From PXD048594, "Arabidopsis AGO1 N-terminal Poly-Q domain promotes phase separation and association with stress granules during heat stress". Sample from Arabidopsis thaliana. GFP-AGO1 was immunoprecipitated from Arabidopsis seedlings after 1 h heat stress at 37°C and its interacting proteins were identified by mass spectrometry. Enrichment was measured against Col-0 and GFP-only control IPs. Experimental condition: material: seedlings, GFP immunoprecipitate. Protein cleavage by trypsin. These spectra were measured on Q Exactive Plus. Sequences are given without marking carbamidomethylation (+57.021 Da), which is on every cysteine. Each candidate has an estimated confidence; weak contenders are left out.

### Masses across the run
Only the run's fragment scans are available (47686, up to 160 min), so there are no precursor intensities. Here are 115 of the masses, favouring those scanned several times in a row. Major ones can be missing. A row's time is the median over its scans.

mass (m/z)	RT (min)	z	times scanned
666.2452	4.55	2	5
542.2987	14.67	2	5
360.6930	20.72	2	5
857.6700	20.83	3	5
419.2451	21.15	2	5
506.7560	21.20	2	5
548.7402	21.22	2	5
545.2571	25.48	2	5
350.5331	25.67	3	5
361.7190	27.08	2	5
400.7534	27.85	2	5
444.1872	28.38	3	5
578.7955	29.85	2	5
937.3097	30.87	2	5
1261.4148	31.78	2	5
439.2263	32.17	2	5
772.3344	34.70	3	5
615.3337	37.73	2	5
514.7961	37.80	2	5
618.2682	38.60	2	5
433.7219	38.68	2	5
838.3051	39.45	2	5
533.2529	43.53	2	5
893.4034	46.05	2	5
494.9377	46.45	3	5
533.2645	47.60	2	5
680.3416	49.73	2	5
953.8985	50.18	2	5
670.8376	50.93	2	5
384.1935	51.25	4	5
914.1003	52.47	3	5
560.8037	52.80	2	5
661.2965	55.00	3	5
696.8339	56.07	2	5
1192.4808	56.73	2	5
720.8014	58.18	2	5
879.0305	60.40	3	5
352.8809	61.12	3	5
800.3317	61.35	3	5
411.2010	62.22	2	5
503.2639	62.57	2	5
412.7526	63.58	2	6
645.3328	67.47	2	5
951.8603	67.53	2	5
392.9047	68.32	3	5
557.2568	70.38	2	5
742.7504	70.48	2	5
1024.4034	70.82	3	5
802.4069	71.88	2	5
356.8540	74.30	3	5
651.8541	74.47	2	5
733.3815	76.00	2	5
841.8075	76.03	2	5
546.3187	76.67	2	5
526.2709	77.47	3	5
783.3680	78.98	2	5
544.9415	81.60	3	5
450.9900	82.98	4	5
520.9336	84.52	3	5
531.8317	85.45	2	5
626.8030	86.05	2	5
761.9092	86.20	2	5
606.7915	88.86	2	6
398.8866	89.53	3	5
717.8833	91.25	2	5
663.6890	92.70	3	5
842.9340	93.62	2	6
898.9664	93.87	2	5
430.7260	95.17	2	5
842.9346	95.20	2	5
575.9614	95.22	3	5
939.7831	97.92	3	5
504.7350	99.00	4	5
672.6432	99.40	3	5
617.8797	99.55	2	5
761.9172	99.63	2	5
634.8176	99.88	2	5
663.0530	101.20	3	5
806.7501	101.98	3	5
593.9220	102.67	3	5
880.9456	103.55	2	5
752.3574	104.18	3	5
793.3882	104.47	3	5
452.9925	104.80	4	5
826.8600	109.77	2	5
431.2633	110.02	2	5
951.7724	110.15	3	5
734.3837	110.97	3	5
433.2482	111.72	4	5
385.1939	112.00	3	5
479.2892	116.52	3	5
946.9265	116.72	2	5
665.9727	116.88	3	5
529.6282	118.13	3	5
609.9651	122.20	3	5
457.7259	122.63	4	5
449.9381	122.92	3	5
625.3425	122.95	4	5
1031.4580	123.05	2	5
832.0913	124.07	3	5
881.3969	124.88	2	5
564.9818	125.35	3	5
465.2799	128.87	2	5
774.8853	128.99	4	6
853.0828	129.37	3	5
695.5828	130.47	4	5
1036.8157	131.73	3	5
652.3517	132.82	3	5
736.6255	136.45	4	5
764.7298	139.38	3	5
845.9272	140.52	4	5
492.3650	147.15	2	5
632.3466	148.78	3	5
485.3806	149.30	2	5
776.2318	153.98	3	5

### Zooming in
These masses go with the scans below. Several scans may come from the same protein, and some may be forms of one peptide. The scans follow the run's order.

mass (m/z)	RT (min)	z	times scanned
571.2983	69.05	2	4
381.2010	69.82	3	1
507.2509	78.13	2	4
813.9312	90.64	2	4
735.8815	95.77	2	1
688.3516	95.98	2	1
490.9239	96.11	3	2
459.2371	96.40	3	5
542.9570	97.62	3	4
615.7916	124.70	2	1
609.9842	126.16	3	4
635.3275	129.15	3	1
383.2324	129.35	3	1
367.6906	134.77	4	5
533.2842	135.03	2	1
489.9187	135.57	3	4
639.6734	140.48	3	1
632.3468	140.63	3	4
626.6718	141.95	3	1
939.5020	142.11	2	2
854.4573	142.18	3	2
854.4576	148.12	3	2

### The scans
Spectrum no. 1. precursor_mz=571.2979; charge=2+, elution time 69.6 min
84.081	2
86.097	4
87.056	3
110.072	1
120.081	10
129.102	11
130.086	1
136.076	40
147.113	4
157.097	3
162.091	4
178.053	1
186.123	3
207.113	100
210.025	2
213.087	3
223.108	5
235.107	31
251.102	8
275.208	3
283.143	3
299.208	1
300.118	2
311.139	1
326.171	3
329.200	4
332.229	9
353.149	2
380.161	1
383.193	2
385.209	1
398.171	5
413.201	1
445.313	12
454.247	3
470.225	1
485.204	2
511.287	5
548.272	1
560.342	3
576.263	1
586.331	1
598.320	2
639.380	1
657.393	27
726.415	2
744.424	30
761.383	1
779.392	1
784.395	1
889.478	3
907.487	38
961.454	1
Rank 1: SFYSPDIGKK 0.99
From: Protein argonaute 1 (AGO1, O04379)
Annotated peaks:
84.081	2	imm K-NH3
86.097	4	imm L/I
87.056	3	none
110.072	1	none
120.081	10	imm F
129.102	11	y1-H2O
130.086	1	y1-NH3
136.076	40	imm Y
147.113	4	y1
157.097	3	none
162.091	4	none
178.053	1	none
186.123	3	internal GK
207.113	100	a2
210.025	2	none
213.087	3	internal PD
223.108	5	internal YS-CO
235.107	31	b2
251.102	8	internal YS
275.208	3	y2
283.143	3	internal FY-CO
299.208	1	internal IGK
300.118	2	internal SPD
311.139	1	internal FY
326.171	3	internal PDI
329.200	4	y6 2+
332.229	9	y3
353.149	2	none
380.161	1	b3-H2O
383.193	2	internal PDIG
385.209	1	none
398.171	5	b3
413.201	1	internal SPDI
445.313	12	y4
454.247	3	y8 2+
470.225	1	none
485.204	2	b4
511.287	5	internal PDIGK
548.272	1	none
560.342	3	y5
576.263	1	none
586.331	1	none
598.320	2	none
639.380	1	y6-H2O
657.393	27	y6
726.415	2	y7-H2O
744.424	30	y7
761.383	1	none
779.392	1	none
784.395	1	none
889.478	3	y8-H2O
907.487	38	y8
961.454	1	none

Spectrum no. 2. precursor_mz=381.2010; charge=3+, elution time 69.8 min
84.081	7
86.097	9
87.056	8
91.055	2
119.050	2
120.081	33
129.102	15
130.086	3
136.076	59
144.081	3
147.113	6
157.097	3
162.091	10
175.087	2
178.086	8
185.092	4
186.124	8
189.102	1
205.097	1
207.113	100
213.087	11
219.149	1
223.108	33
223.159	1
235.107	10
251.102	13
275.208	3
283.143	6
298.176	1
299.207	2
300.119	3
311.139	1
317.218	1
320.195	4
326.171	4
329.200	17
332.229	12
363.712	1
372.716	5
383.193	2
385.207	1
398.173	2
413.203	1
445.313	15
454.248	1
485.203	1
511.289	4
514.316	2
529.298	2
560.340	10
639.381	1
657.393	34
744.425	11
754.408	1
The same neutral mass as scan 1, at another charge and at about the same time. Shared peaks include that scan's y2, y3, y4, y5, y6, y6 2+, y7 and y8 2+.
Rank 1: SFYSPDIGKK 0.99
From: Protein argonaute 1 (AGO1, O04379)
Annotated peaks:
84.081	7	imm K-NH3
86.097	9	imm L/I
87.056	8	none
91.055	2	none
119.050	2	none
120.081	33	imm F
129.102	15	y1-H2O
130.086	3	y1-NH3
136.076	59	imm Y
144.081	3	none
147.113	6	y1
157.097	3	internal SP-CO
162.091	10	none
175.087	2	none
178.086	8	none
185.092	4	internal SP
186.124	8	internal GK
189.102	1	none
205.097	1	none
207.113	100	a2
213.087	11	internal PD
219.149	1	none
223.108	33	internal YS-CO
223.159	1	y4 2+
235.107	10	b2
251.102	13	internal YS
275.208	3	y2
283.143	6	internal FY-CO
298.176	1	none
299.207	2	internal IGK
300.119	3	internal SPD
311.139	1	internal FY
317.218	1	none
320.195	4	y6-H2O 2+
326.171	4	internal PDI
329.200	17	y6 2+
332.229	12	y3
363.712	1	y7-H2O 2+
372.716	5	y7 2+
383.193	2	internal PDIG
385.207	1	none
398.173	2	b3
413.203	1	internal SPDI
445.313	15	y4
454.248	1	y8 2+
485.203	1	b4
511.289	4	internal PDIGK
514.316	2	none
529.298	2	none
560.340	10	y5
639.381	1	y6-H2O
657.393	34	y6
744.425	11	y7
754.408	1	none

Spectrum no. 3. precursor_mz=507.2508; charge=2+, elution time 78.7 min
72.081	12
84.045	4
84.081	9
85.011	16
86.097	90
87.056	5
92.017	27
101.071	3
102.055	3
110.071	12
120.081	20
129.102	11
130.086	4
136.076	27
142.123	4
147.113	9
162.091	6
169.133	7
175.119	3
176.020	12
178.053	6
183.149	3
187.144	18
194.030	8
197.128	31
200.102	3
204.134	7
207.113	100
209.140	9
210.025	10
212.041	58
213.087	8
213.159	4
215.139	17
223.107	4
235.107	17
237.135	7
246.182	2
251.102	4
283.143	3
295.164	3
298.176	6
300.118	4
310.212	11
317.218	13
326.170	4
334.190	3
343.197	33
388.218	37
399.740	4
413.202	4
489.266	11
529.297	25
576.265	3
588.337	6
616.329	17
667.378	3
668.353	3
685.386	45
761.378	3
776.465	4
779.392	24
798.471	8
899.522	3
Against scan 2, the neutral mass is about 128.09 Da lighter. Recurring here: that scan's b2 and y1. Moved by the same mass: that scan's y3 to 204.134 (y2 here), y4 to 317.218 (y3 here), y6 to 529.297 (y5 here), y7 to 616.329 (y6 here).
Rank 1: SFYSPDIGK 0.99
From: Protein argonaute 1 (AGO1, O04379)
Annotated peaks:
72.081	12	none
84.045	4	none
84.081	9	imm K-NH3
85.011	16	none
86.097	90	imm L/I
87.056	5	none
92.017	27	none
101.071	3	none
102.055	3	none
110.071	12	none
120.081	20	imm F
129.102	11	y1-H2O
130.086	4	y1-NH3
136.076	27	imm Y
142.123	4	none
147.113	9	y1
162.091	6	none
169.133	7	none
175.119	3	none
176.020	12	none
178.053	6	none
183.149	3	none
187.144	18	none
194.030	8	none
197.128	31	none
200.102	3	none
204.134	7	y2
207.113	100	a2
209.140	9	none
210.025	10	none
212.041	58	none
213.087	8	internal PD
213.159	4	none
215.139	17	none
223.107	4	internal YS-CO
235.107	17	b2
237.135	7	none
246.182	2	none
251.102	4	internal YS
283.143	3	none
295.164	3	none
298.176	6	none
300.118	4	internal SPD
310.212	11	none
317.218	13	y3
326.170	4	internal PDI
334.190	3	none
343.197	33	none
388.218	37	none
399.740	4	none
413.202	4	internal SPDI
489.266	11	none
529.297	25	y5
576.265	3	none
588.337	6	none
616.329	17	y6
667.378	3	none
668.353	3	none
685.386	45	none
761.378	3	y7-H2O
776.465	4	none
779.392	24	y7
798.471	8	none
899.522	3	none
Apparently also in the isolation window: LTLPVTPGSK/2 at m/z 506.81, with b2 215.139, y4 388.218, y5 489.266, y6 588.337, y7 685.386, y8 798.471, y9 899.522

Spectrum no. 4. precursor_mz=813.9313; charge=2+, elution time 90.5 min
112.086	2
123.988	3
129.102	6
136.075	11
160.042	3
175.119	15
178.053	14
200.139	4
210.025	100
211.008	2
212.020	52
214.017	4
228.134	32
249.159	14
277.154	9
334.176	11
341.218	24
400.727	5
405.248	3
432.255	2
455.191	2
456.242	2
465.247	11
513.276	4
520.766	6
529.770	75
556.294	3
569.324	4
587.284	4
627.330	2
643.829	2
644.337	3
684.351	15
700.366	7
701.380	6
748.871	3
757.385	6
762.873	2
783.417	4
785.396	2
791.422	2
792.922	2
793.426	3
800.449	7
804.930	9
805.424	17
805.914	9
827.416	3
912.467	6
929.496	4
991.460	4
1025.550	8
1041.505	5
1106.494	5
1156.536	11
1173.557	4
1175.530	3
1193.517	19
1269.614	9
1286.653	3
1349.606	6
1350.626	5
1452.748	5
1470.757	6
Rank 1: INLLDEEVGAGGQRR 0.99
From: Protein argonaute 1 (AGO1, O04379)
Annotated peaks:
112.086	2	imm R-NH3
123.988	3	none
129.102	6	none
136.075	11	none
160.042	3	none
175.119	15	y1
178.053	14	none
200.139	4	a2
210.025	100	none
211.008	2	none
212.020	52	none
214.017	4	none
228.134	32	b2
249.159	14	none
277.154	9	none
334.176	11	none
341.218	24	b3
400.727	5	y8 2+
405.248	3	none
432.255	2	none
455.191	2	none
456.242	2	y9-H2O 2+
465.247	11	y9 2+
513.276	4	none
520.766	6	y10-H2O 2+
529.770	75	y10 2+
556.294	3	y5-NH3
569.324	4	b5
587.284	4	y11 2+
627.330	2	y6-NH3
643.829	2	y12 2+
644.337	3	none
684.351	15	y7-NH3
700.366	7	y13 2+
701.380	6	y7
748.871	3	y14-NH3 2+
757.385	6	y14 2+
762.873	2	none
783.417	4	y8-NH3
785.396	2	none
791.422	2	none
792.922	2	none
793.426	3	none
800.449	7	y8
804.930	9	precursor-H2O 2+
805.424	17	precursor-NH3 2+
805.914	9	none
827.416	3	b7
912.467	6	y9-NH3
929.496	4	y9
991.460	4	none
1025.550	8	none
1041.505	5	y10-NH3
1106.494	5	none
1156.536	11	y11-NH3
1173.557	4	y11
1175.530	3	none
1193.517	19	none
1269.614	9	y12-NH3
1286.653	3	y12
1349.606	6	none
1350.626	5	none
1452.748	5	b14
1470.757	6	none

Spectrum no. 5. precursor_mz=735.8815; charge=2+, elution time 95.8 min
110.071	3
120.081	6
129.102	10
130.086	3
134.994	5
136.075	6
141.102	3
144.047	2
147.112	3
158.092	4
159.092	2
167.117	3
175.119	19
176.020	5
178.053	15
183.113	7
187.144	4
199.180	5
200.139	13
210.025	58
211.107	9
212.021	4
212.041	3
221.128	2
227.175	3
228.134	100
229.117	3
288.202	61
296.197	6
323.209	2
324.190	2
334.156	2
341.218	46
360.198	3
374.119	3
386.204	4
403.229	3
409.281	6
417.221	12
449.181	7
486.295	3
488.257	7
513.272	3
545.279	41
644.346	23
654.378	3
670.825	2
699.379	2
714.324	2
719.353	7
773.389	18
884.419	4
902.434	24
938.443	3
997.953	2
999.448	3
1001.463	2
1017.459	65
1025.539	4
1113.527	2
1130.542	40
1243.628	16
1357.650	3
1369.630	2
Relative to scan 4, this peptide measures about 156.10 Da lighter. Recurring here: scan 4's b2, b3 and y1. Moved by the same mass: scan 4's y7 to 545.279 (y6 here), y8 to 644.346 (y7 here), y9 to 773.389 (y8 here), y11 to 1017.459 (y10 here), y12 to 1130.542 (y11 here).
Rank 1: INLLDEEVGAGGQR 0.99
From: Protein argonaute 1 (AGO1, O04379)
Annotated peaks:
110.071	3	none
120.081	6	none
129.102	10	none
130.086	3	none
134.994	5	none
136.075	6	none
141.102	3	none
144.047	2	none
147.112	3	none
158.092	4	y1-NH3
159.092	2	none
167.117	3	none
175.119	19	y1
176.020	5	none
178.053	15	none
183.113	7	none
187.144	4	none
199.180	5	internal LL-CO
200.139	13	a2
210.025	58	none
211.107	9	b2-NH3
212.021	4	none
212.041	3	none
221.128	2	none
227.175	3	internal LL
228.134	100	b2
229.117	3	internal LD
288.202	61	none
296.197	6	none
323.209	2	b3-H2O
324.190	2	b3-NH3
334.156	2	none
341.218	46	b3
360.198	3	y3
374.119	3	internal DEE
386.204	4	none
403.229	3	none
409.281	6	none
417.221	12	y4
449.181	7	none
486.295	3	none
488.257	7	y5
513.272	3	none
545.279	41	y6
644.346	23	y7
654.378	3	none
670.825	2	y13-NH3 2+
699.379	2	none
714.324	2	none
719.353	7	none
773.389	18	y8
884.419	4	y9-H2O
902.434	24	y9
938.443	3	none
997.953	2	none
999.448	3	y10-H2O
1001.463	2	none
1017.459	65	y10
1025.539	4	none
1113.527	2	none
1130.542	40	y11
1243.628	16	y12
1357.650	3	none
1369.630	2	none

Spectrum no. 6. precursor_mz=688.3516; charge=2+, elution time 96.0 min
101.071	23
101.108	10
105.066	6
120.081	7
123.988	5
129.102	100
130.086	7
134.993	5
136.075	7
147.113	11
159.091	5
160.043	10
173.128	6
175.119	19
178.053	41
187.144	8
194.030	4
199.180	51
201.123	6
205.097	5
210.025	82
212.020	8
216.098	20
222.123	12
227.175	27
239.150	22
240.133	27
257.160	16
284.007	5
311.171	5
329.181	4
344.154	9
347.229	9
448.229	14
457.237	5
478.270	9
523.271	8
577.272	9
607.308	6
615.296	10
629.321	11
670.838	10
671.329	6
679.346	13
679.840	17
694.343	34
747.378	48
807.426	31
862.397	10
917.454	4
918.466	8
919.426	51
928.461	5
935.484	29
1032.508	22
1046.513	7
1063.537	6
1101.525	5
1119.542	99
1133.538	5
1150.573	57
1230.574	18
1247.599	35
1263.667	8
Rank 1: KQSLGDGLESWR 0.99
From: Protein argonaute 1 (AGO1, O04379)
Annotated peaks:
101.071	23	imm Q
101.108	10	a1
105.066	6	none
120.081	7	none
123.988	5	none
129.102	100	none
130.086	7	none
134.993	5	none
136.075	7	none
147.113	11	none
159.091	5	imm W
160.043	10	none
173.128	6	none
175.119	19	y1
178.053	41	none
187.144	8	none
194.030	4	none
199.180	51	none
201.123	6	none
205.097	5	none
210.025	82	none
212.020	8	none
216.098	20	none
222.123	12	none
227.175	27	none
239.150	22	b2-H2O
240.133	27	b2-NH3
257.160	16	b2
284.007	5	none
311.171	5	internal QSL-H2O
329.181	4	internal QSL
344.154	9	none
347.229	9	none
448.229	14	y3
457.237	5	none
478.270	9	none
523.271	8	none
577.272	9	y4
607.308	6	none
615.296	10	y11-H2O 2+
629.321	11	b6
670.838	10	none
671.329	6	none
679.346	13	precursor-H2O 2+
679.840	17	precursor-NH3 2+
694.343	34	none
747.378	48	y6
807.426	31	none
862.397	10	y7
917.454	4	none
918.466	8	none
919.426	51	y8
928.461	5	none
935.484	29	none
1032.508	22	y9
1046.513	7	none
1063.537	6	none
1101.525	5	y10-H2O
1119.542	99	y10
1133.538	5	none
1150.573	57	none
1230.574	18	y11-NH3
1247.599	35	y11
1263.667	8	none
Apparently also in the isolation window: ILSQQISEMSIK/2 at m/z 688.88, with y1 147.113, b2 227.175, y3 347.229, y4 478.270, y5 607.308, y6 694.343, y7 807.426, y8 935.484, y9 1063.537, y10 1150.573, y11 1263.667

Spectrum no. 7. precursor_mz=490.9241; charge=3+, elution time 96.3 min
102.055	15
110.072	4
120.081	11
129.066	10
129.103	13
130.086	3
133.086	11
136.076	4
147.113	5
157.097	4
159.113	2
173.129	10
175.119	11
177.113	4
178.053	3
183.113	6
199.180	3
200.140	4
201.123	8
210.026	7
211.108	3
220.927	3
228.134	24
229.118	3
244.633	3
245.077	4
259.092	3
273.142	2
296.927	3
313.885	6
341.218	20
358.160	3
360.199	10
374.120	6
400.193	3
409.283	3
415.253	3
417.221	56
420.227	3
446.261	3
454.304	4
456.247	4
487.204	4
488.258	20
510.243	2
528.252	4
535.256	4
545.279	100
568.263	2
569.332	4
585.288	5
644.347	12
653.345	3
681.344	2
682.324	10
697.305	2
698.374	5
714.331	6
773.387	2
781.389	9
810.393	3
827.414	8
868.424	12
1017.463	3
The same neutral mass as scan 5, in a different charge state. The peaks in common include that scan's y1, y3, y4, y5, y6, y7, y8 and y10.
Rank 1: INLLDEEVGAGGQR 0.99
From: Protein argonaute 1 (AGO1, O04379)
Annotated peaks:
102.055	15	imm E
110.072	4	none
120.081	11	none
129.066	10	internal GA
129.103	13	internal VG-CO
130.086	3	none
133.086	11	none
136.076	4	none
147.113	5	none
157.097	4	internal VG
159.113	2	none
173.129	10	none
175.119	11	y1
177.113	4	none
178.053	3	none
183.113	6	none
199.180	3	none
200.140	4	a2
201.123	8	internal LD-CO
210.026	7	none
211.108	3	b2-NH3
220.927	3	none
228.134	24	b2
229.118	3	internal LD
244.633	3	y5 2+
245.077	4	internal DE
259.092	3	internal EE
273.142	2	y6 2+
296.927	3	none
313.885	6	none
341.218	20	b3
358.160	3	internal LDE
360.199	10	y3
374.120	6	internal DEE
400.193	3	y4-NH3
409.283	3	none
415.253	3	none
417.221	56	y4
420.227	3	none
446.261	3	none
454.304	4	b4
456.247	4	internal NLLD
487.204	4	internal LDEE
488.258	20	y5
510.243	2	none
528.252	4	y6-NH3
535.256	4	none
545.279	100	y6
568.263	2	none
569.332	4	b5
585.288	5	none
644.347	12	y7
653.345	3	none
681.344	2	b6-NH3
682.324	10	none
697.305	2	none
698.374	5	b6
714.331	6	none
773.387	2	y8
781.389	9	none
810.393	3	b7-NH3
827.414	8	b7
868.424	12	none
1017.463	3	y10

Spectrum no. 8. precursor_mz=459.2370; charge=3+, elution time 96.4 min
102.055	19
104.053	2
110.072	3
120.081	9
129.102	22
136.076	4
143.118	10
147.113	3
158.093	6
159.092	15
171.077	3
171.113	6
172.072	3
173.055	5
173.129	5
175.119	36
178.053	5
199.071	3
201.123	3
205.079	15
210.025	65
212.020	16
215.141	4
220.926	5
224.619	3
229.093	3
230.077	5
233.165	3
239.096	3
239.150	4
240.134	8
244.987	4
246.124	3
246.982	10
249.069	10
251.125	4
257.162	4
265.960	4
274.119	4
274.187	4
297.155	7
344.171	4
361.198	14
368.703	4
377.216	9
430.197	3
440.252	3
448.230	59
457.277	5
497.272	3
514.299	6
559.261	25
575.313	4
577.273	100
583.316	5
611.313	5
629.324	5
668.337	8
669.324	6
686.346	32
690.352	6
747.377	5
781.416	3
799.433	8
The same neutral mass as scan 6, in a different charge state and at about the same time. The peaks in common include that scan's b2, b6, y1, y3, y4 and y6.
Rank 1: KQSLGDGLESWR 0.99
From: Protein argonaute 1 (AGO1, O04379)
Annotated peaks:
102.055	19	imm E
104.053	2	none
110.072	3	none
120.081	9	b2-H2O 2+
129.102	22	none
136.076	4	none
143.118	10	internal LG-CO
147.113	3	none
158.093	6	y1-NH3
159.092	15	imm W
171.077	3	none
171.113	6	internal LG
172.072	3	none
173.055	5	internal GD
173.129	5	internal SL-CO
175.119	36	y1
178.053	5	none
199.071	3	none
201.123	3	internal SL
205.079	15	none
210.025	65	none
212.020	16	none
215.141	4	none
220.926	5	none
224.619	3	y3 2+
229.093	3	none
230.077	5	internal GDG
233.165	3	none
239.096	3	none
239.150	4	b2-H2O
240.134	8	b2-NH3
244.987	4	none
246.124	3	internal SW-CO
246.982	10	none
249.069	10	none
251.125	4	none
257.162	4	b2
265.960	4	none
274.119	4	internal SW
274.187	4	none
297.155	7	none
344.171	4	y2-NH3
361.198	14	y2
368.703	4	none
377.216	9	none
430.197	3	none
440.252	3	b4-NH3
448.230	59	y3
457.277	5	b4
497.272	3	b5-NH3
514.299	6	b5
559.261	25	y4-H2O
575.313	4	none
577.273	100	y4
583.316	5	none
611.313	5	b6-H2O
629.324	5	b6
668.337	8	b7-H2O
669.324	6	b7-NH3
686.346	32	b7
690.352	6	y5
747.377	5	y6
781.416	3	b8-H2O
799.433	8	b8

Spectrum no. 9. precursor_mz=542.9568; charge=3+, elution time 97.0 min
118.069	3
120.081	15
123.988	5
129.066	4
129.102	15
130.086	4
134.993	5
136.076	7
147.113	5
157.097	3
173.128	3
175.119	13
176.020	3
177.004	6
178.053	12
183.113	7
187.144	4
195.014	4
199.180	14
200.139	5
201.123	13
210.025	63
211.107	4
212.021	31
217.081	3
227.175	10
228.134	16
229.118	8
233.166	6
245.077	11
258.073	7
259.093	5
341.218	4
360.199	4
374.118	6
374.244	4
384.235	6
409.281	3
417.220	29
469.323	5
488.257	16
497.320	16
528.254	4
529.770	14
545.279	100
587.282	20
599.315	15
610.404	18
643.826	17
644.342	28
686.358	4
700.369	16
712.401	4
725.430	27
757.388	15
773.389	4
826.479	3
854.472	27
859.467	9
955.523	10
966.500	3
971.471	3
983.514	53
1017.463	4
Same neutral mass as scan 4, in a different charge state, but 7 min later. Recurring here: scan 4's b2, b3, y1, y10 2+, y11 2+, y12 2+, y13 2+ and y14 2+.
Rank 1: INLLDEEVGAGGQRR 0.99
From: Protein argonaute 1 (AGO1, O04379)
Annotated peaks:
118.069	3	none
120.081	15	none
123.988	5	none
129.066	4	none
129.102	15	none
130.086	4	none
134.993	5	none
136.076	7	none
147.113	5	none
157.097	3	none
173.128	3	none
175.119	13	y1
176.020	3	none
177.004	6	none
178.053	12	none
183.113	7	none
187.144	4	none
195.014	4	none
199.180	14	none
200.139	5	a2
201.123	13	none
210.025	63	none
211.107	4	b2-NH3
212.021	31	none
217.081	3	none
227.175	10	none
228.134	16	b2
229.118	8	none
233.166	6	none
245.077	11	none
258.073	7	none
259.093	5	none
341.218	4	b3
360.199	4	none
374.118	6	internal DEE
374.244	4	none
384.235	6	none
409.281	3	none
417.220	29	none
469.323	5	none
488.257	16	none
497.320	16	none
528.254	4	none
529.770	14	y10 2+
545.279	100	none
587.282	20	y11 2+
599.315	15	none
610.404	18	none
643.826	17	y12 2+
644.342	28	none
686.358	4	none
700.369	16	y13 2+
712.401	4	none
725.430	27	none
757.388	15	y14 2+
773.389	4	none
826.479	3	none
854.472	27	none
859.467	9	none
955.523	10	none
966.500	3	none
971.471	3	none
983.514	53	b9
1017.463	4	none

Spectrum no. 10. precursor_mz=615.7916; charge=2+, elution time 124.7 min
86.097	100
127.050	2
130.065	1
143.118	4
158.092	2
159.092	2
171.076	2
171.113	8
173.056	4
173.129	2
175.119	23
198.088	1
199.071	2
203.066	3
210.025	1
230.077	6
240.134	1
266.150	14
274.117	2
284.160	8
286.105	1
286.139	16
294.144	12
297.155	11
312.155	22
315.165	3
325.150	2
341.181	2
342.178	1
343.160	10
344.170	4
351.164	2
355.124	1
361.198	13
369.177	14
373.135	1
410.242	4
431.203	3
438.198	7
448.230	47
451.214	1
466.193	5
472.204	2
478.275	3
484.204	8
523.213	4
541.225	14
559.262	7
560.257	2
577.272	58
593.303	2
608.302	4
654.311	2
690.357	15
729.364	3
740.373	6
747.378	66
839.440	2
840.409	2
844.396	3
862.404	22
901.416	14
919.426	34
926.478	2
Relative to scan 6, the neutral mass is about 145.12 Da lighter. Recurring here: scan 6's y1, y3, y4, y6, y7 and y8. Shifted by that mass: that scan's b6 to 484.204 (b5 here).
Rank 1: (pyro)-QSLGDGLESWR 0.99
From: Protein argonaute 1 (AGO1, O04379)
Annotated peaks:
86.097	100	imm L/I
127.050	2	none
130.065	1	none
143.118	4	internal LG-CO
158.092	2	y1-NH3
159.092	2	imm W
171.076	2	a2
171.113	8	internal LG
173.056	4	internal GD
173.129	2	none
175.119	23	y1
198.088	1	none
199.071	2	b2
203.066	3	none
210.025	1	none
230.077	6	internal GDG
240.134	1	none
266.150	14	none
274.117	2	internal SW
284.160	8	a3
286.105	1	none
286.139	16	internal LGD
294.144	12	b3-H2O
297.155	11	none
312.155	22	b3
315.165	3	none
325.150	2	none
341.181	2	a4
342.178	1	none
343.160	10	internal LGDG
344.170	4	y2-NH3
351.164	2	b4-H2O
355.124	1	none
361.198	13	y2
369.177	14	b4
373.135	1	none
410.242	4	none
431.203	3	y3-NH3
438.198	7	none
448.230	47	y3
451.214	1	y8-H2O 2+
466.193	5	b5-H2O
472.204	2	none
478.275	3	none
484.204	8	b5
523.213	4	b6-H2O
541.225	14	b6
559.262	7	y4-H2O
560.257	2	none
577.272	58	y4
593.303	2	none
608.302	4	none
654.311	2	b7
690.357	15	y5
729.364	3	y6-H2O
740.373	6	none
747.378	66	y6
839.440	2	none
840.409	2	none
844.396	3	y7-H2O
862.404	22	y7
901.416	14	y8-H2O
919.426	34	y8
926.478	2	none
Apparently also in the isolation window: SDTSVFDVFGR/2 at m/z 615.29, with b2 203.066, y4 478.275, y5 593.303, y6 740.373, y7 839.440, y8 926.478

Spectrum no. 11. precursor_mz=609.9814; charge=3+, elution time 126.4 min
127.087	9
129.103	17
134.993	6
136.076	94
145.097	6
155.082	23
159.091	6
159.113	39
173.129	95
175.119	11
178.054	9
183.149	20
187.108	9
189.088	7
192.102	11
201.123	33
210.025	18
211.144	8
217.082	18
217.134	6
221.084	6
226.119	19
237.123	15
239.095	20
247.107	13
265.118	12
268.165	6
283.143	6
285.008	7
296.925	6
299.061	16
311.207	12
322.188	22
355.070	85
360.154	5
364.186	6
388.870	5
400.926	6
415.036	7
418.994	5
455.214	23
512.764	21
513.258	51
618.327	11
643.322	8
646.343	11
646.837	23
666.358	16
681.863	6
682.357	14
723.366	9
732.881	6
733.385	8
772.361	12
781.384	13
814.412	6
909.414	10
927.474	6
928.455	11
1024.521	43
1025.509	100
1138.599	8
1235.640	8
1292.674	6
Rank 1: SLYTAGPLPFN(deam)SKEFR 0.99
From: Protein argonaute 1 (AGO1, O04379)
Annotated peaks:
127.087	9	internal GP-CO
129.103	17	none
134.993	6	none
136.076	94	imm Y
145.097	6	none
155.082	23	internal GP
159.091	6	none
159.113	39	none
173.129	95	a2
175.119	11	y1
178.054	9	none
183.149	20	internal PL-CO
187.108	9	none
189.088	7	none
192.102	11	none
201.123	33	b2
210.025	18	none
211.144	8	internal PL
217.082	18	none
217.134	6	none
221.084	6	none
226.119	19	y3 2+
237.123	15	internal YT-CO
239.095	20	none
247.107	13	internal YT-H2O
265.118	12	internal YT
268.165	6	internal GPL
283.143	6	none
285.008	7	none
296.925	6	none
299.061	16	none
311.207	12	none
322.188	22	y2
355.070	85	none
360.154	5	internal PFN(deam)
364.186	6	b3
388.870	5	none
400.926	6	none
415.036	7	none
418.994	5	none
455.214	23	none
512.764	21	none
513.258	51	y8 2+
618.327	11	y10 2+
643.322	8	none
646.343	11	none
646.837	23	y11 2+
666.358	16	y5
681.863	6	none
682.357	14	y12 2+
723.366	9	none
732.881	6	y13 2+
733.385	8	y13 2+ isotope
772.361	12	none
781.384	13	y6
814.412	6	y14 2+
909.414	10	none
927.474	6	none
928.455	11	y7
1024.521	43	none
1025.509	100	y8
1138.599	8	y9
1235.640	8	y10
1292.674	6	y11

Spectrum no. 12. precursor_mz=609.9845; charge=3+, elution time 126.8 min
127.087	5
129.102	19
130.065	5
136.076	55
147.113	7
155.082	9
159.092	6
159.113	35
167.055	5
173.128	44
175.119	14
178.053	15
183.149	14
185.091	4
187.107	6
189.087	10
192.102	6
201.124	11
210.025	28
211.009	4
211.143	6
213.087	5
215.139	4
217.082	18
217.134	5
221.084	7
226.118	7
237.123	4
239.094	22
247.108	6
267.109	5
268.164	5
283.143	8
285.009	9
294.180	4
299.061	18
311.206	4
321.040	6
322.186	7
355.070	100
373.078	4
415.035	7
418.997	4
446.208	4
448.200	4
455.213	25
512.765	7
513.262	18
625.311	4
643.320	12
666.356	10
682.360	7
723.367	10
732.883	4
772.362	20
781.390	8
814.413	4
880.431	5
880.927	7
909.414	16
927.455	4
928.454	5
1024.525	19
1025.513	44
The same precursor as scan 11 and at about the same time. Shared peaks include that scan's y5, y6, y7, y8, y8 2+, y12 2+, y13 2+ and y14 2+.
Rank 1: SLYTAGPLPFN(deam)SKEFR 0.98
From: Protein argonaute 1 (AGO1, O04379)
Annotated peaks:
127.087	5	none
129.102	19	none
130.065	5	none
136.076	55	imm Y
147.113	7	none
155.082	9	none
159.092	6	none
159.113	35	none
167.055	5	none
173.128	44	a2
175.119	14	y1
178.053	15	none
183.149	14	none
185.091	4	none
187.107	6	none
189.087	10	none
192.102	6	none
201.124	11	b2
210.025	28	none
211.009	4	none
211.143	6	none
213.087	5	none
215.139	4	none
217.082	18	none
217.134	5	none
221.084	7	none
226.118	7	y3 2+
237.123	4	none
239.094	22	none
247.108	6	none
267.109	5	none
268.164	5	internal GPL
283.143	8	none
285.009	9	none
294.180	4	none
299.061	18	none
311.206	4	none
321.040	6	none
322.186	7	y2
355.070	100	none
373.078	4	none
415.035	7	none
418.997	4	none
446.208	4	none
448.200	4	none
455.213	25	none
512.765	7	none
513.262	18	y8 2+
625.311	4	none
643.320	12	none
666.356	10	y5
682.360	7	y12 2+
723.367	10	none
732.883	4	y13 2+
772.362	20	none
781.390	8	y6
814.413	4	y14 2+
880.431	5	none
880.927	7	none
909.414	16	none
927.455	4	none
928.454	5	y7
1024.525	19	none
1025.513	44	y8

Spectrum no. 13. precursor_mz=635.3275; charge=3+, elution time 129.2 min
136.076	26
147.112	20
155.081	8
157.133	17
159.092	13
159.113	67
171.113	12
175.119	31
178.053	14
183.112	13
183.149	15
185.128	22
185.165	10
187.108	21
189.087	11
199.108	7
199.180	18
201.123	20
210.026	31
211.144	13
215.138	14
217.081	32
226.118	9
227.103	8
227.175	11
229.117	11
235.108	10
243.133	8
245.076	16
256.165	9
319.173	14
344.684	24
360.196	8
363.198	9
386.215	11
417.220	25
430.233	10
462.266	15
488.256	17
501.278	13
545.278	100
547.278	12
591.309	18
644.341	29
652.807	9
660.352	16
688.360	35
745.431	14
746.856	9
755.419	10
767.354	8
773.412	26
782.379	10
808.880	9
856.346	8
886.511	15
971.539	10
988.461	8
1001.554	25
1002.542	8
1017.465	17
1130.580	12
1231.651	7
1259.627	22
Rank 1: EFRINLLDEEVGAGGQR as its M+1 isotope 0.99
From: Protein argonaute 1 (AGO1, O04379)
Annotated peaks:
136.076	26	none
147.112	20	none
155.081	8	none
157.133	17	none
159.092	13	none
159.113	67	none
171.113	12	none
175.119	31	y1
178.053	14	none
183.112	13	none
183.149	15	none
185.128	22	none
185.165	10	none
187.108	21	none
189.087	11	none
199.108	7	none
199.180	18	none
201.123	20	none
210.026	31	none
211.144	13	none
215.138	14	none
217.081	32	none
226.118	9	none
227.103	8	none
227.175	11	none
229.117	11	none
235.108	10	none
243.133	8	none
245.076	16	none
256.165	9	none
319.173	14	none
344.684	24	none
360.196	8	y3
363.198	9	none
386.215	11	none
417.220	25	y4
430.233	10	none
462.266	15	none
488.256	17	y5
501.278	13	b8 2+
545.278	100	y6
547.278	12	none
591.309	18	none
644.341	29	y7
652.807	9	none
660.352	16	b5
688.360	35	none
745.431	14	none
746.856	9	none
755.419	10	b6-H2O
767.354	8	none
773.412	26	none
782.379	10	none
808.880	9	none
856.346	8	none
886.511	15	b7
971.539	10	none
988.461	8	none
1001.554	25	b8
1002.542	8	none
1017.465	17	y10
1130.580	12	b9
1231.651	7	none
1259.627	22	b10

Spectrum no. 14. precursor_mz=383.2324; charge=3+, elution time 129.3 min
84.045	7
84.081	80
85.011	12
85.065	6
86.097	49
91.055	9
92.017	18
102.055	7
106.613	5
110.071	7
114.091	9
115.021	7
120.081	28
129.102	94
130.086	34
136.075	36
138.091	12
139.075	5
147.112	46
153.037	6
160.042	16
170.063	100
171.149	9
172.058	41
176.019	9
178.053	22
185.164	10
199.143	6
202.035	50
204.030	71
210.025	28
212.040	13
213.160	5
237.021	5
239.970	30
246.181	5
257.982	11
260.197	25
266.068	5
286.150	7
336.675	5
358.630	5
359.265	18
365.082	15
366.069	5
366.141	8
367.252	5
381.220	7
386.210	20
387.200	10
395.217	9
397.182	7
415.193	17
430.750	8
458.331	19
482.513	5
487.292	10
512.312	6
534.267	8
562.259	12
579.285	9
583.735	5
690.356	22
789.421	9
Rank 1: EREFKVVIK 0.99
From: Protein argonaute 1 (AGO1, O04379)
Annotated peaks:
84.045	7	imm E-H2O
84.081	80	imm K-NH3
85.011	12	none
85.065	6	none
86.097	49	imm L/I
91.055	9	none
92.017	18	none
102.055	7	a1
106.613	5	none
110.071	7	none
114.091	9	none
115.021	7	none
120.081	28	imm F
129.102	94	y1-H2O
130.086	34	y1-NH3
136.075	36	none
138.091	12	none
139.075	5	none
147.112	46	y1
153.037	6	none
160.042	16	none
170.063	100	none
171.149	9	none
172.058	41	none
176.019	9	none
178.053	22	none
185.164	10	none
199.143	6	none
202.035	50	none
204.030	71	none
210.025	28	none
212.040	13	none
213.160	5	none
237.021	5	none
239.970	30	none
246.181	5	none
257.982	11	none
260.197	25	y2
266.068	5	none
286.150	7	b2
336.675	5	b5-H2O 2+
358.630	5	none
359.265	18	y3
365.082	15	none
366.069	5	none
366.141	8	none
367.252	5	y6 2+
381.220	7	none
386.210	20	b6-H2O 2+
387.200	10	a3
395.217	9	b6 2+
397.182	7	b3-H2O
415.193	17	b3
430.750	8	none
458.331	19	y4
482.513	5	none
487.292	10	none
512.312	6	none
534.267	8	a4
562.259	12	b4
579.285	9	none
583.735	5	none
690.356	22	b5
789.421	9	b6

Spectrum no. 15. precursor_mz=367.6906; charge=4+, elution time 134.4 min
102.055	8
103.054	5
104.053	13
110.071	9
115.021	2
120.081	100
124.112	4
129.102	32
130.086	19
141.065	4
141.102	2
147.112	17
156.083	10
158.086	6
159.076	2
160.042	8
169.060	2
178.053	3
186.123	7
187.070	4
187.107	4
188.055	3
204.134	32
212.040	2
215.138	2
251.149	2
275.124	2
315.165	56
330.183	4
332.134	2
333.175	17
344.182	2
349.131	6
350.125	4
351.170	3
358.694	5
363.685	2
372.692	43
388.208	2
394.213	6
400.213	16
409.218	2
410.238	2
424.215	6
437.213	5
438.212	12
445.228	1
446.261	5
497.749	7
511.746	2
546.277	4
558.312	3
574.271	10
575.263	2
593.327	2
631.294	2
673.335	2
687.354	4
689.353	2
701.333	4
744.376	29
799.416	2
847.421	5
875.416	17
Rank 1: ADLHHLGMFLEGK 0.99
From: Protein argonaute 1 (AGO1, O04379)
Annotated peaks:
102.055	8	imm E
103.054	5	none
104.053	13	imm M
110.071	9	imm H
115.021	2	none
120.081	100	imm F
124.112	4	none
129.102	32	y1-H2O
130.086	19	y1-NH3
141.065	4	none
141.102	2	none
147.112	17	y1
156.083	10	none
158.086	6	y3-H2O 2+
159.076	2	a2
160.042	8	none
169.060	2	b2-H2O
178.053	3	none
186.123	7	y2-H2O
187.070	4	b2
187.107	4	y2-NH3
188.055	3	none
204.134	32	y2
212.040	2	none
215.138	2	none
251.149	2	internal LH
275.124	2	internal HH
315.165	56	y3-H2O
330.183	4	none
332.134	2	none
333.175	17	y3
344.182	2	b6 2+
349.131	6	none
350.125	4	none
351.170	3	none
358.694	5	none
363.685	2	b7-H2O 2+
372.692	43	b7 2+
388.208	2	internal LHH
394.213	6	none
400.213	16	none
409.218	2	a4
410.238	2	none
424.215	6	none
437.213	5	b4
438.212	12	b8 2+
445.228	1	internal HHLG
446.261	5	y4
497.749	7	none
511.746	2	b9 2+
546.277	4	a5
558.312	3	none
574.271	10	b5
575.263	2	none
593.327	2	y5
631.294	2	none
673.335	2	none
687.354	4	b6
689.353	2	none
701.333	4	none
744.376	29	b7
799.416	2	none
847.421	5	a8
875.416	17	b8

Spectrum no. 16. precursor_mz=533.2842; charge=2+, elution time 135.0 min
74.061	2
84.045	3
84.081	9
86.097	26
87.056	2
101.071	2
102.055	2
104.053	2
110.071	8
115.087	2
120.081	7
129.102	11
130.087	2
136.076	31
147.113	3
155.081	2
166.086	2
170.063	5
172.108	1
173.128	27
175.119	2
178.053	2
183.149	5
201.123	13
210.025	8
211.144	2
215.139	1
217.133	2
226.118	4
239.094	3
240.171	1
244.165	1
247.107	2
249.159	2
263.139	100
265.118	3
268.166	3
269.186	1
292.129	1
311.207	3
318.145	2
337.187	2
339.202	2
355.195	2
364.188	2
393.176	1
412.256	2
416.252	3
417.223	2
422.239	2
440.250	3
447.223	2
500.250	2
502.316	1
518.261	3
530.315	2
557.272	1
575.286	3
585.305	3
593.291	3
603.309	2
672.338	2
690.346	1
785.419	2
Relative to scan 11, this peptide measures about 762.37 Da lighter. Recurring here: that scan's b2 and b3. Moved by the same mass: that scan's y7 to 166.086 (y1 here), y8 to 263.139 (y2 here).
Rank 1: SLYTAGPLPF 0.99
From: Protein argonaute 1 (AGO1, O04379) (or a close relative)
Annotated peaks:
74.061	2	imm T
84.045	3	none
84.081	9	none
86.097	26	imm L/I
87.056	2	none
101.071	2	none
102.055	2	none
104.053	2	none
110.071	8	none
115.087	2	none
120.081	7	imm F
129.102	11	none
130.087	2	none
136.076	31	imm Y
147.113	3	none
155.081	2	internal GP
166.086	2	y1
170.063	5	none
172.108	1	none
173.128	27	a2
175.119	2	none
178.053	2	none
183.149	5	internal PL-CO
201.123	13	b2
210.025	8	none
211.144	2	internal PL
215.139	1	none
217.133	2	none
226.118	4	internal AGP
239.094	3	none
240.171	1	none
244.165	1	none
247.107	2	internal YT-H2O
249.159	2	none
263.139	100	y2
265.118	3	internal YT
268.166	3	internal GPL
269.186	1	none
292.129	1	none
311.207	3	none
318.145	2	none
337.187	2	none
339.202	2	internal AGPL
355.195	2	none
364.188	2	b3
393.176	1	internal YTAG
412.256	2	none
416.252	3	none
417.223	2	none
422.239	2	none
440.250	3	none
447.223	2	b4-H2O
500.250	2	none
502.316	1	none
518.261	3	b5-H2O
530.315	2	none
557.272	1	none
575.286	3	b6-H2O
585.305	3	none
593.291	3	b6
603.309	2	none
672.338	2	b7-H2O
690.346	1	b7
785.419	2	b8-H2O

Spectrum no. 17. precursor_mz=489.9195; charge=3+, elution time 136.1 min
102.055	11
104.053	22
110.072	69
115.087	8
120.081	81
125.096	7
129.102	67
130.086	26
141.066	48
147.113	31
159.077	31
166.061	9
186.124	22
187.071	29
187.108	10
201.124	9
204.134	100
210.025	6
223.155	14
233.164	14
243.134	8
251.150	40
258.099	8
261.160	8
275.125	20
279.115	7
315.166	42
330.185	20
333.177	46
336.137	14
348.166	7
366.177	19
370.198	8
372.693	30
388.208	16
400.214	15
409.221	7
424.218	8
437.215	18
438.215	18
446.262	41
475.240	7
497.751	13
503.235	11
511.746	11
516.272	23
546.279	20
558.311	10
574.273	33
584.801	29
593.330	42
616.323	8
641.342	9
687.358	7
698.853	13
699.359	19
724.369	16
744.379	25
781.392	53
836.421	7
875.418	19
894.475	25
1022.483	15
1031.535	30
Same neutral mass as scan 15, in a different charge state, but 2 min later. Recurring here: that scan's b8, b8 2+, b9 2+, y1, y2, y3, y4 and y5.
Rank 1: ADLHHLGMFLEGK 0.99
From: Protein argonaute 1 (AGO1, O04379)
Annotated peaks:
102.055	11	imm E
104.053	22	imm M
110.072	69	imm H
115.087	8	none
120.081	81	imm F
125.096	7	none
129.102	67	y1-H2O
130.086	26	y1-NH3
141.066	48	none
147.113	31	y1
159.077	31	a2
166.061	9	none
186.124	22	y2-H2O
187.071	29	b2
187.108	10	y2-NH3
201.124	9	none
204.134	100	y2
210.025	6	none
223.155	14	internal LH-CO
233.164	14	internal FL-CO
243.134	8	internal LE
251.150	40	internal LH
258.099	8	none
261.160	8	internal FL
275.125	20	internal HH
279.115	7	internal MF
315.166	42	y3-H2O
330.185	20	none
333.177	46	y3
336.137	14	internal GMF
348.166	7	none
366.177	19	internal DLH
370.198	8	none
372.693	30	b7 2+
388.208	16	internal LHH
400.214	15	none
409.221	7	a4
424.218	8	none
437.215	18	b4
438.215	18	b8 2+
446.262	41	y4
475.240	7	none
497.751	13	none
503.235	11	internal DLHH
511.746	11	b9 2+
516.272	23	y9 2+
546.279	20	a5
558.311	10	none
574.273	33	b5
584.801	29	y10 2+
593.330	42	y5
616.323	8	none
641.342	9	y11 2+
687.358	7	b6
698.853	13	y12 2+
699.359	19	y12 2+ isotope
724.369	16	y6
744.379	25	b7
781.392	53	y7
836.421	7	none
875.418	19	b8
894.475	25	y8
1022.483	15	b9
1031.535	30	y9

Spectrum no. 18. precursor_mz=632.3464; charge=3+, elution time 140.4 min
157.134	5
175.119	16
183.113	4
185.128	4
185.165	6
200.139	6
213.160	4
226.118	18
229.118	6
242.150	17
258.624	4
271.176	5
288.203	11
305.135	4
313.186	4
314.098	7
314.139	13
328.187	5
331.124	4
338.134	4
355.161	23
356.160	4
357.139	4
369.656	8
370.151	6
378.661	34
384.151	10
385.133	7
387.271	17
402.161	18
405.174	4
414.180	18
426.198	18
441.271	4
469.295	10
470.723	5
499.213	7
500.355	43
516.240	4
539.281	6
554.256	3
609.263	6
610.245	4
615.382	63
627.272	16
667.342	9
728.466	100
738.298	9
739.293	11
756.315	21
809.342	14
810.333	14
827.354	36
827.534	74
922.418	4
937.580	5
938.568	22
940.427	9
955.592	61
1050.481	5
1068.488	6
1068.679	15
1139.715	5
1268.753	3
Rank 1: QSDAPQEALQVLDIVLR 0.99
From: Protein argonaute 1 (AGO1, O04379)
Annotated peaks:
157.134	5	internal AL-CO
175.119	16	y1
183.113	4	none
185.128	4	internal AL
185.165	6	internal VL-CO
200.139	6	none
213.160	4	internal VL
226.118	18	internal PQ
229.118	6	internal LD
242.150	17	internal LQ
258.624	4	none
271.176	5	y2-NH3
288.203	11	y2
305.135	4	none
313.186	4	internal ALQ
314.098	7	b3-NH3
314.139	13	none
328.187	5	internal VLD
331.124	4	b3
338.134	4	none
355.161	23	internal PQE
356.160	4	none
357.139	4	none
369.656	8	none
370.151	6	none
378.661	34	none
384.151	10	b4-H2O
385.133	7	b4-NH3
387.271	17	y3
402.161	18	b4
405.174	4	none
414.180	18	none
426.198	18	internal APQE
441.271	4	internal VLDI
469.295	10	y8-H2O 2+
470.723	5	none
499.213	7	b5
500.355	43	y4
516.240	4	none
539.281	6	internal PQEAL
554.256	3	none
609.263	6	b6-H2O
610.245	4	b6-NH3
615.382	63	y5
627.272	16	b6
667.342	9	internal PQEALQ
728.466	100	y6
738.298	9	b7-H2O
739.293	11	b7-NH3
756.315	21	b7
809.342	14	b8-H2O
810.333	14	b8-NH3
827.354	36	b8
827.534	74	y7
922.418	4	b9-H2O
937.580	5	y8-H2O
938.568	22	y8-NH3
940.427	9	none
955.592	61	y8
1050.481	5	b10-H2O
1068.488	6	b10
1068.679	15	y9
1139.715	5	y10
1268.753	3	y11

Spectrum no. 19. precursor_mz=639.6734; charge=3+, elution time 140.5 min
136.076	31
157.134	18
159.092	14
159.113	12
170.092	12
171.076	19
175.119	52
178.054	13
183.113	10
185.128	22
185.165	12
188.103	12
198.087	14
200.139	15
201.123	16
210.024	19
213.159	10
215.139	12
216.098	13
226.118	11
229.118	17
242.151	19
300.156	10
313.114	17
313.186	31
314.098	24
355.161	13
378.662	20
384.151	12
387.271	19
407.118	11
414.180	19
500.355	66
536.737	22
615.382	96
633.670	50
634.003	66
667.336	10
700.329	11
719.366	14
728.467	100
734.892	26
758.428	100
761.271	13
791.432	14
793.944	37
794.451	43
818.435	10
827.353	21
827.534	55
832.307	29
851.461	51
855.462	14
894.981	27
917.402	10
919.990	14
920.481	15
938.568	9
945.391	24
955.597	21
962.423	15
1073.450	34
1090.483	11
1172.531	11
Against scan 18, the neutral mass is about 21.98 Da heavier. Shared peaks include that scan's y1, y3, y4, y5, y6, y7 and y8. Moved by the same mass: scan 18's b10 to 1090.483.
Rank 1: QSDAPQEALQVLDIVLR and a sodium ion in place of a proton (+21.982 Da), position not fixed by the fragments 0.90
From: Protein argonaute 1 (AGO1, O04379)
Annotated peaks:
136.076	31	none
157.134	18	internal AL-CO
159.092	14	none
159.113	12	none
170.092	12	none
171.076	19	none
175.119	52	y1
178.054	13	none
183.113	10	none
185.128	22	internal AL
185.165	12	internal VL-CO
188.103	12	a2
198.087	14	b2-H2O
200.139	15	none
201.123	16	internal LD-CO
210.024	19	none
213.159	10	internal VL
215.139	12	none
216.098	13	b2
226.118	11	internal PQ
229.118	17	internal LD
242.151	19	internal LQ
300.156	10	none
313.114	17	b3-H2O
313.186	31	internal ALQ
314.098	24	b3-NH3
355.161	13	none
378.662	20	none
384.151	12	b4-H2O
387.271	19	y3
407.118	11	none
414.180	19	none
500.355	66	y4
536.737	22	none
615.382	96	y5
633.670	50	precursor-H2O 3+
634.003	66	precursor-NH3 3+
667.336	10	none
700.329	11	none
719.366	14	none
728.467	100	y6
734.892	26	none
758.428	100	y13 2+
761.271	13	b7-NH3
791.432	14	none
793.944	37	y14 2+
794.451	43	y14 2+ isotope
818.435	10	none
827.353	21	none
827.534	55	y7
832.307	29	b8-NH3
851.461	51	y15 2+
855.462	14	none
894.981	27	y16 2+
917.402	10	none
919.990	14	none
920.481	15	none
938.568	9	y8-NH3
945.391	24	b9-NH3
955.597	21	y8
962.423	15	b9
1073.450	34	b10-NH3
1090.483	11	b10
1172.531	11	none

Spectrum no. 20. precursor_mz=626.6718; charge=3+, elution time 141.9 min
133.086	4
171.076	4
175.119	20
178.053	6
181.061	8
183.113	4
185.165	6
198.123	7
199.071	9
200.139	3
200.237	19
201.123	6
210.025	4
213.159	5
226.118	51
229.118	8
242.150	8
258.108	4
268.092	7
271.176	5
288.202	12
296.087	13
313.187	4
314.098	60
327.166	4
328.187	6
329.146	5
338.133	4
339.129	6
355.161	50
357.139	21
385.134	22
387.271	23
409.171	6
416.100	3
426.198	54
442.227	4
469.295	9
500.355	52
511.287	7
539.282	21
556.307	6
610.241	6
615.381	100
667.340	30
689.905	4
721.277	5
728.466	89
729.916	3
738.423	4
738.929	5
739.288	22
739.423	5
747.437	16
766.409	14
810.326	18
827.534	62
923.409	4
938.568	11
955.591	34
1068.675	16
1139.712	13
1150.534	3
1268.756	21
Against scan 18, this peptide measures about 17.02 Da lighter. Shared peaks include scan 18's y4, y5, y6, y7, y8, y9, y10 and y11. Shifted by that mass: scan 18's b3 to 314.098, b4 to 385.134, b6 to 610.241, b7 to 739.288, b8 to 810.326.
Rank 1: (pyro)-QSDAPQEALQVLDIVLR 0.99
From: Protein argonaute 1 (AGO1, O04379)
Annotated peaks:
133.086	4	none
171.076	4	a2
175.119	20	y1
178.053	6	none
181.061	8	b2-H2O
183.113	4	none
185.165	6	internal VL-CO
198.123	7	internal PQ-CO
199.071	9	b2
200.139	3	none
200.237	19	none
201.123	6	internal LD-CO
210.025	4	none
213.159	5	internal VL
226.118	51	internal PQ
229.118	8	internal LD
242.150	8	internal LQ
258.108	4	internal QE
268.092	7	none
271.176	5	y2-NH3
288.202	12	y2
296.087	13	b3-H2O
313.187	4	internal ALQ
314.098	60	b3
327.166	4	none
328.187	6	internal VLD
329.146	5	internal QEA
338.133	4	none
339.129	6	none
355.161	50	internal PQE
357.139	21	a4
385.134	22	b4
387.271	23	y3
409.171	6	none
416.100	3	none
426.198	54	internal APQE
442.227	4	internal QEAL
469.295	9	y8-H2O 2+
500.355	52	y4
511.287	7	none
539.282	21	internal PQEAL
556.307	6	none
610.241	6	b6
615.381	100	y5
667.340	30	internal PQEALQ
689.905	4	y12-H2O 2+
721.277	5	b7-H2O
728.466	89	y6
729.916	3	none
738.423	4	none
738.929	5	y13-NH3 2+
739.288	22	b7
739.423	5	none
747.437	16	y13 2+
766.409	14	none
810.326	18	b8
827.534	62	y7
923.409	4	b9
938.568	11	y8-NH3
955.591	34	y8
1068.675	16	y9
1139.712	13	y10
1150.534	3	b11
1268.756	21	y11

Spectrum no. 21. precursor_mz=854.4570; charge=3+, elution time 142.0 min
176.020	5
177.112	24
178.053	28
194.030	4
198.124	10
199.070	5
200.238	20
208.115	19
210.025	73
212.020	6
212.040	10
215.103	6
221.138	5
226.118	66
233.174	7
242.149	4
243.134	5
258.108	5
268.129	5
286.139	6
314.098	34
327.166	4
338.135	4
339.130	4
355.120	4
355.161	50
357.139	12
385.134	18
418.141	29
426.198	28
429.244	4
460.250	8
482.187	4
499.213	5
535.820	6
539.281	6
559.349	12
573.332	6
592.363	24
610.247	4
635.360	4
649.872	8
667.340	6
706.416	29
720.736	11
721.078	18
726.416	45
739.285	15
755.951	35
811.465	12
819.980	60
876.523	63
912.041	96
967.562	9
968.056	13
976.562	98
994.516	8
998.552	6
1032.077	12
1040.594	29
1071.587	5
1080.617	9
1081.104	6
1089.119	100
Relative to scan 20, the neutral mass is about 683.36 Da heavier. Shared peaks include scan 20's b2, b3, b4, b6 and b7. Shifted by that mass, divided by the ion's charge: scan 20's y13 2+ to 1089.119 (y19 2+ here).
Rank 1: (pyro)-QSDAPQEALQVLDIVLRELPTSR 0.99
From: Protein argonaute 1 (AGO1, O04379)
Annotated peaks:
176.020	5	none
177.112	24	none
178.053	28	none
194.030	4	none
198.124	10	internal PQ-CO
199.070	5	b2
200.238	20	none
208.115	19	none
210.025	73	none
212.020	6	none
212.040	10	none
215.103	6	none
221.138	5	none
226.118	66	internal PQ
233.174	7	none
242.149	4	internal LQ
243.134	5	internal EL
258.108	5	internal QE
268.129	5	internal PTS-H2O
286.139	6	internal PTS
314.098	34	b3
327.166	4	none
338.135	4	none
339.130	4	none
355.120	4	none
355.161	50	internal PQE
357.139	12	a4
385.134	18	b4
418.141	29	none
426.198	28	internal APQE
429.244	4	none
460.250	8	y4
482.187	4	b5
499.213	5	none
535.820	6	y9 2+
539.281	6	internal PQEAL
559.349	12	none
573.332	6	y5
592.363	24	y10 2+
610.247	4	b6
635.360	4	none
649.872	8	y11 2+
667.340	6	internal PQEALQ
706.416	29	y12 2+
720.736	11	none
721.078	18	none
726.416	45	none
739.285	15	b7
755.951	35	y13 2+
811.465	12	y14-NH3 2+
819.980	60	y14 2+
876.523	63	y15 2+
912.041	96	y16 2+
967.562	9	y17-H2O 2+
968.056	13	y17-NH3 2+
976.562	98	y17 2+
994.516	8	none
998.552	6	none
1032.077	12	y18-NH3 2+
1040.594	29	y18 2+
1071.587	5	none
1080.617	9	none
1081.104	6	none
1089.119	100	y19 2+

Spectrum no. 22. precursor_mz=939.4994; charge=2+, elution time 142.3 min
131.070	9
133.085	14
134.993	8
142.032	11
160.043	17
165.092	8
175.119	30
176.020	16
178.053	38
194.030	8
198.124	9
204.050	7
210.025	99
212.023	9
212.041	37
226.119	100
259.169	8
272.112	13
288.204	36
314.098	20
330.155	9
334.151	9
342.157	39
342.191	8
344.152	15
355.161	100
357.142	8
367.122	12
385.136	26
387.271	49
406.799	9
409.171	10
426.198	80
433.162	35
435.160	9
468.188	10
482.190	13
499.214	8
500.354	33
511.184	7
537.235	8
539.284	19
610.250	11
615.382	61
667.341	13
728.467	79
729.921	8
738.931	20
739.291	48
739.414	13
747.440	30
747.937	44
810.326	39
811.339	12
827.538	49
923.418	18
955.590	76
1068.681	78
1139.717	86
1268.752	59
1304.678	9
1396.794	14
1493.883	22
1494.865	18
The same neutral mass as scan 20, in a different charge state and at about the same time. Shared peaks include scan 20's y5, y6, y7, y8, y9, y10, y11 and y13 2+.
Rank 1: (pyro)-QSDAPQEALQVLDIVLR 0.99
From: Protein argonaute 1 (AGO1, O04379)
Annotated peaks:
131.070	9	none
133.085	14	none
134.993	8	none
142.032	11	none
160.043	17	none
165.092	8	none
175.119	30	y1
176.020	16	none
178.053	38	none
194.030	8	none
198.124	9	internal PQ-CO
204.050	7	none
210.025	99	none
212.023	9	none
212.041	37	none
226.119	100	internal PQ
259.169	8	none
272.112	13	none
288.204	36	y2
314.098	20	b3
330.155	9	none
334.151	9	none
342.157	39	none
342.191	8	none
344.152	15	none
355.161	100	internal PQE
357.142	8	a4
367.122	12	b4-H2O
385.136	26	b4
387.271	49	y3
406.799	9	none
409.171	10	none
426.198	80	internal APQE
433.162	35	none
435.160	9	none
468.188	10	none
482.190	13	b5
499.214	8	none
500.354	33	y4
511.184	7	none
537.235	8	none
539.284	19	internal PQEAL
610.250	11	b6
615.382	61	y5
667.341	13	internal PQEALQ
728.467	79	y6
729.921	8	none
738.931	20	y13-NH3 2+
739.291	48	b7
739.414	13	none
747.440	30	y13 2+
747.937	44	y13 2+ isotope
810.326	39	b8
811.339	12	none
827.538	49	y7
923.418	18	b9
955.590	76	y8
1068.681	78	y9
1139.717	86	y10
1268.752	59	y11
1304.678	9	none
1396.794	14	none
1493.883	22	y13
1494.865	18	none

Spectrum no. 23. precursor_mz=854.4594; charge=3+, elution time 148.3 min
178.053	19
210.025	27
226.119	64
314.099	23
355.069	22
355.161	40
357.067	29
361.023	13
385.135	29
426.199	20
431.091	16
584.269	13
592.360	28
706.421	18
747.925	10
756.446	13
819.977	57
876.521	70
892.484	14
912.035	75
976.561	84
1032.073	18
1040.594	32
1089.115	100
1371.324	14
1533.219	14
Same precursor as scan 21, but 6 min later. The peaks in common include scan 21's y10 2+, y12 2+, y14 2+, y15 2+, y16 2+, y17 2+, y18 2+ and y19 2+.
Rank 1: (pyro)-QSDAPQEALQVLDIVLRELPTSR 0.90
From: Protein argonaute 1 (AGO1, O04379)
Annotated peaks:
178.053	19	none
210.025	27	none
226.119	64	internal PQ
314.099	23	b3
355.069	22	none
355.161	40	internal PQE
357.067	29	none
361.023	13	none
385.135	29	b4
426.199	20	internal APQE
431.091	16	none
584.269	13	none
592.360	28	y10 2+
706.421	18	y12 2+
747.925	10	none
756.446	13	none
819.977	57	y14 2+
876.521	70	y15 2+
892.484	14	none
912.035	75	y16 2+
976.561	84	y17 2+
1032.073	18	y18-NH3 2+
1040.594	32	y18 2+
1089.115	100	y19 2+
1371.324	14	none
1533.219	14	none

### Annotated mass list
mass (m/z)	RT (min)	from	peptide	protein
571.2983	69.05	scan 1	SFYSPDIGKK	AGO1
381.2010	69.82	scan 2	SFYSPDIGKK	AGO1
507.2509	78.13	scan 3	SFYSPDIGK	AGO1
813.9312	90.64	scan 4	INLLDEEVGAGGQRR	AGO1
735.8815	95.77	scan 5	INLLDEEVGAGGQR	AGO1
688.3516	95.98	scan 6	KQSLGDGLESWR	AGO1
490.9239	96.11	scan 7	INLLDEEVGAGGQR	AGO1
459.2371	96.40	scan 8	KQSLGDGLESWR	AGO1
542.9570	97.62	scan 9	INLLDEEVGAGGQRR	AGO1
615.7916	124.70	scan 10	(pyro)-QSLGDGLESWR	AGO1
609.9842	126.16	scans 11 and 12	SLYTAGPLPFN(deam)SKEFR	AGO1
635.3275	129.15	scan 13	EFRINLLDEEVGAGGQR as its M+1 isotope	AGO1
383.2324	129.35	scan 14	EREFKVVIK	AGO1
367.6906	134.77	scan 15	ADLHHLGMFLEGK	AGO1
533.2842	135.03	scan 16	SLYTAGPLPF	AGO1 (or a close relative)
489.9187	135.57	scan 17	ADLHHLGMFLEGK	AGO1
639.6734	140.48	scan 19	QSDAPQEALQVLDIVLR plus a sodium ion in place of a proton (+21.982 Da), site not determined	AGO1
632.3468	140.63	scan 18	QSDAPQEALQVLDIVLR	AGO1
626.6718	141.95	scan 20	(pyro)-QSDAPQEALQVLDIVLR	AGO1
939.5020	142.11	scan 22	(pyro)-QSDAPQEALQVLDIVLR	AGO1
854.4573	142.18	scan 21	(pyro)-QSDAPQEALQVLDIVLRELPTSR	AGO1
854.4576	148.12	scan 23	(pyro)-QSDAPQEALQVLDIVLRELPTSR	AGO1

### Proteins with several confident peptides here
- Scans 1, 2, 3, 4, 5, 6, 7, 8, 9, 10, 11, 12, 13, 14, 15, 16, 17, 18, 19, 20, 21, 22 and 23: 13 peptides of Protein argonaute 1 (AGO1, O04379). These scans cover residues 253-292, 297-332 and 339-359 of its 1048 residues. 1 of the peptides could also come from a close relative.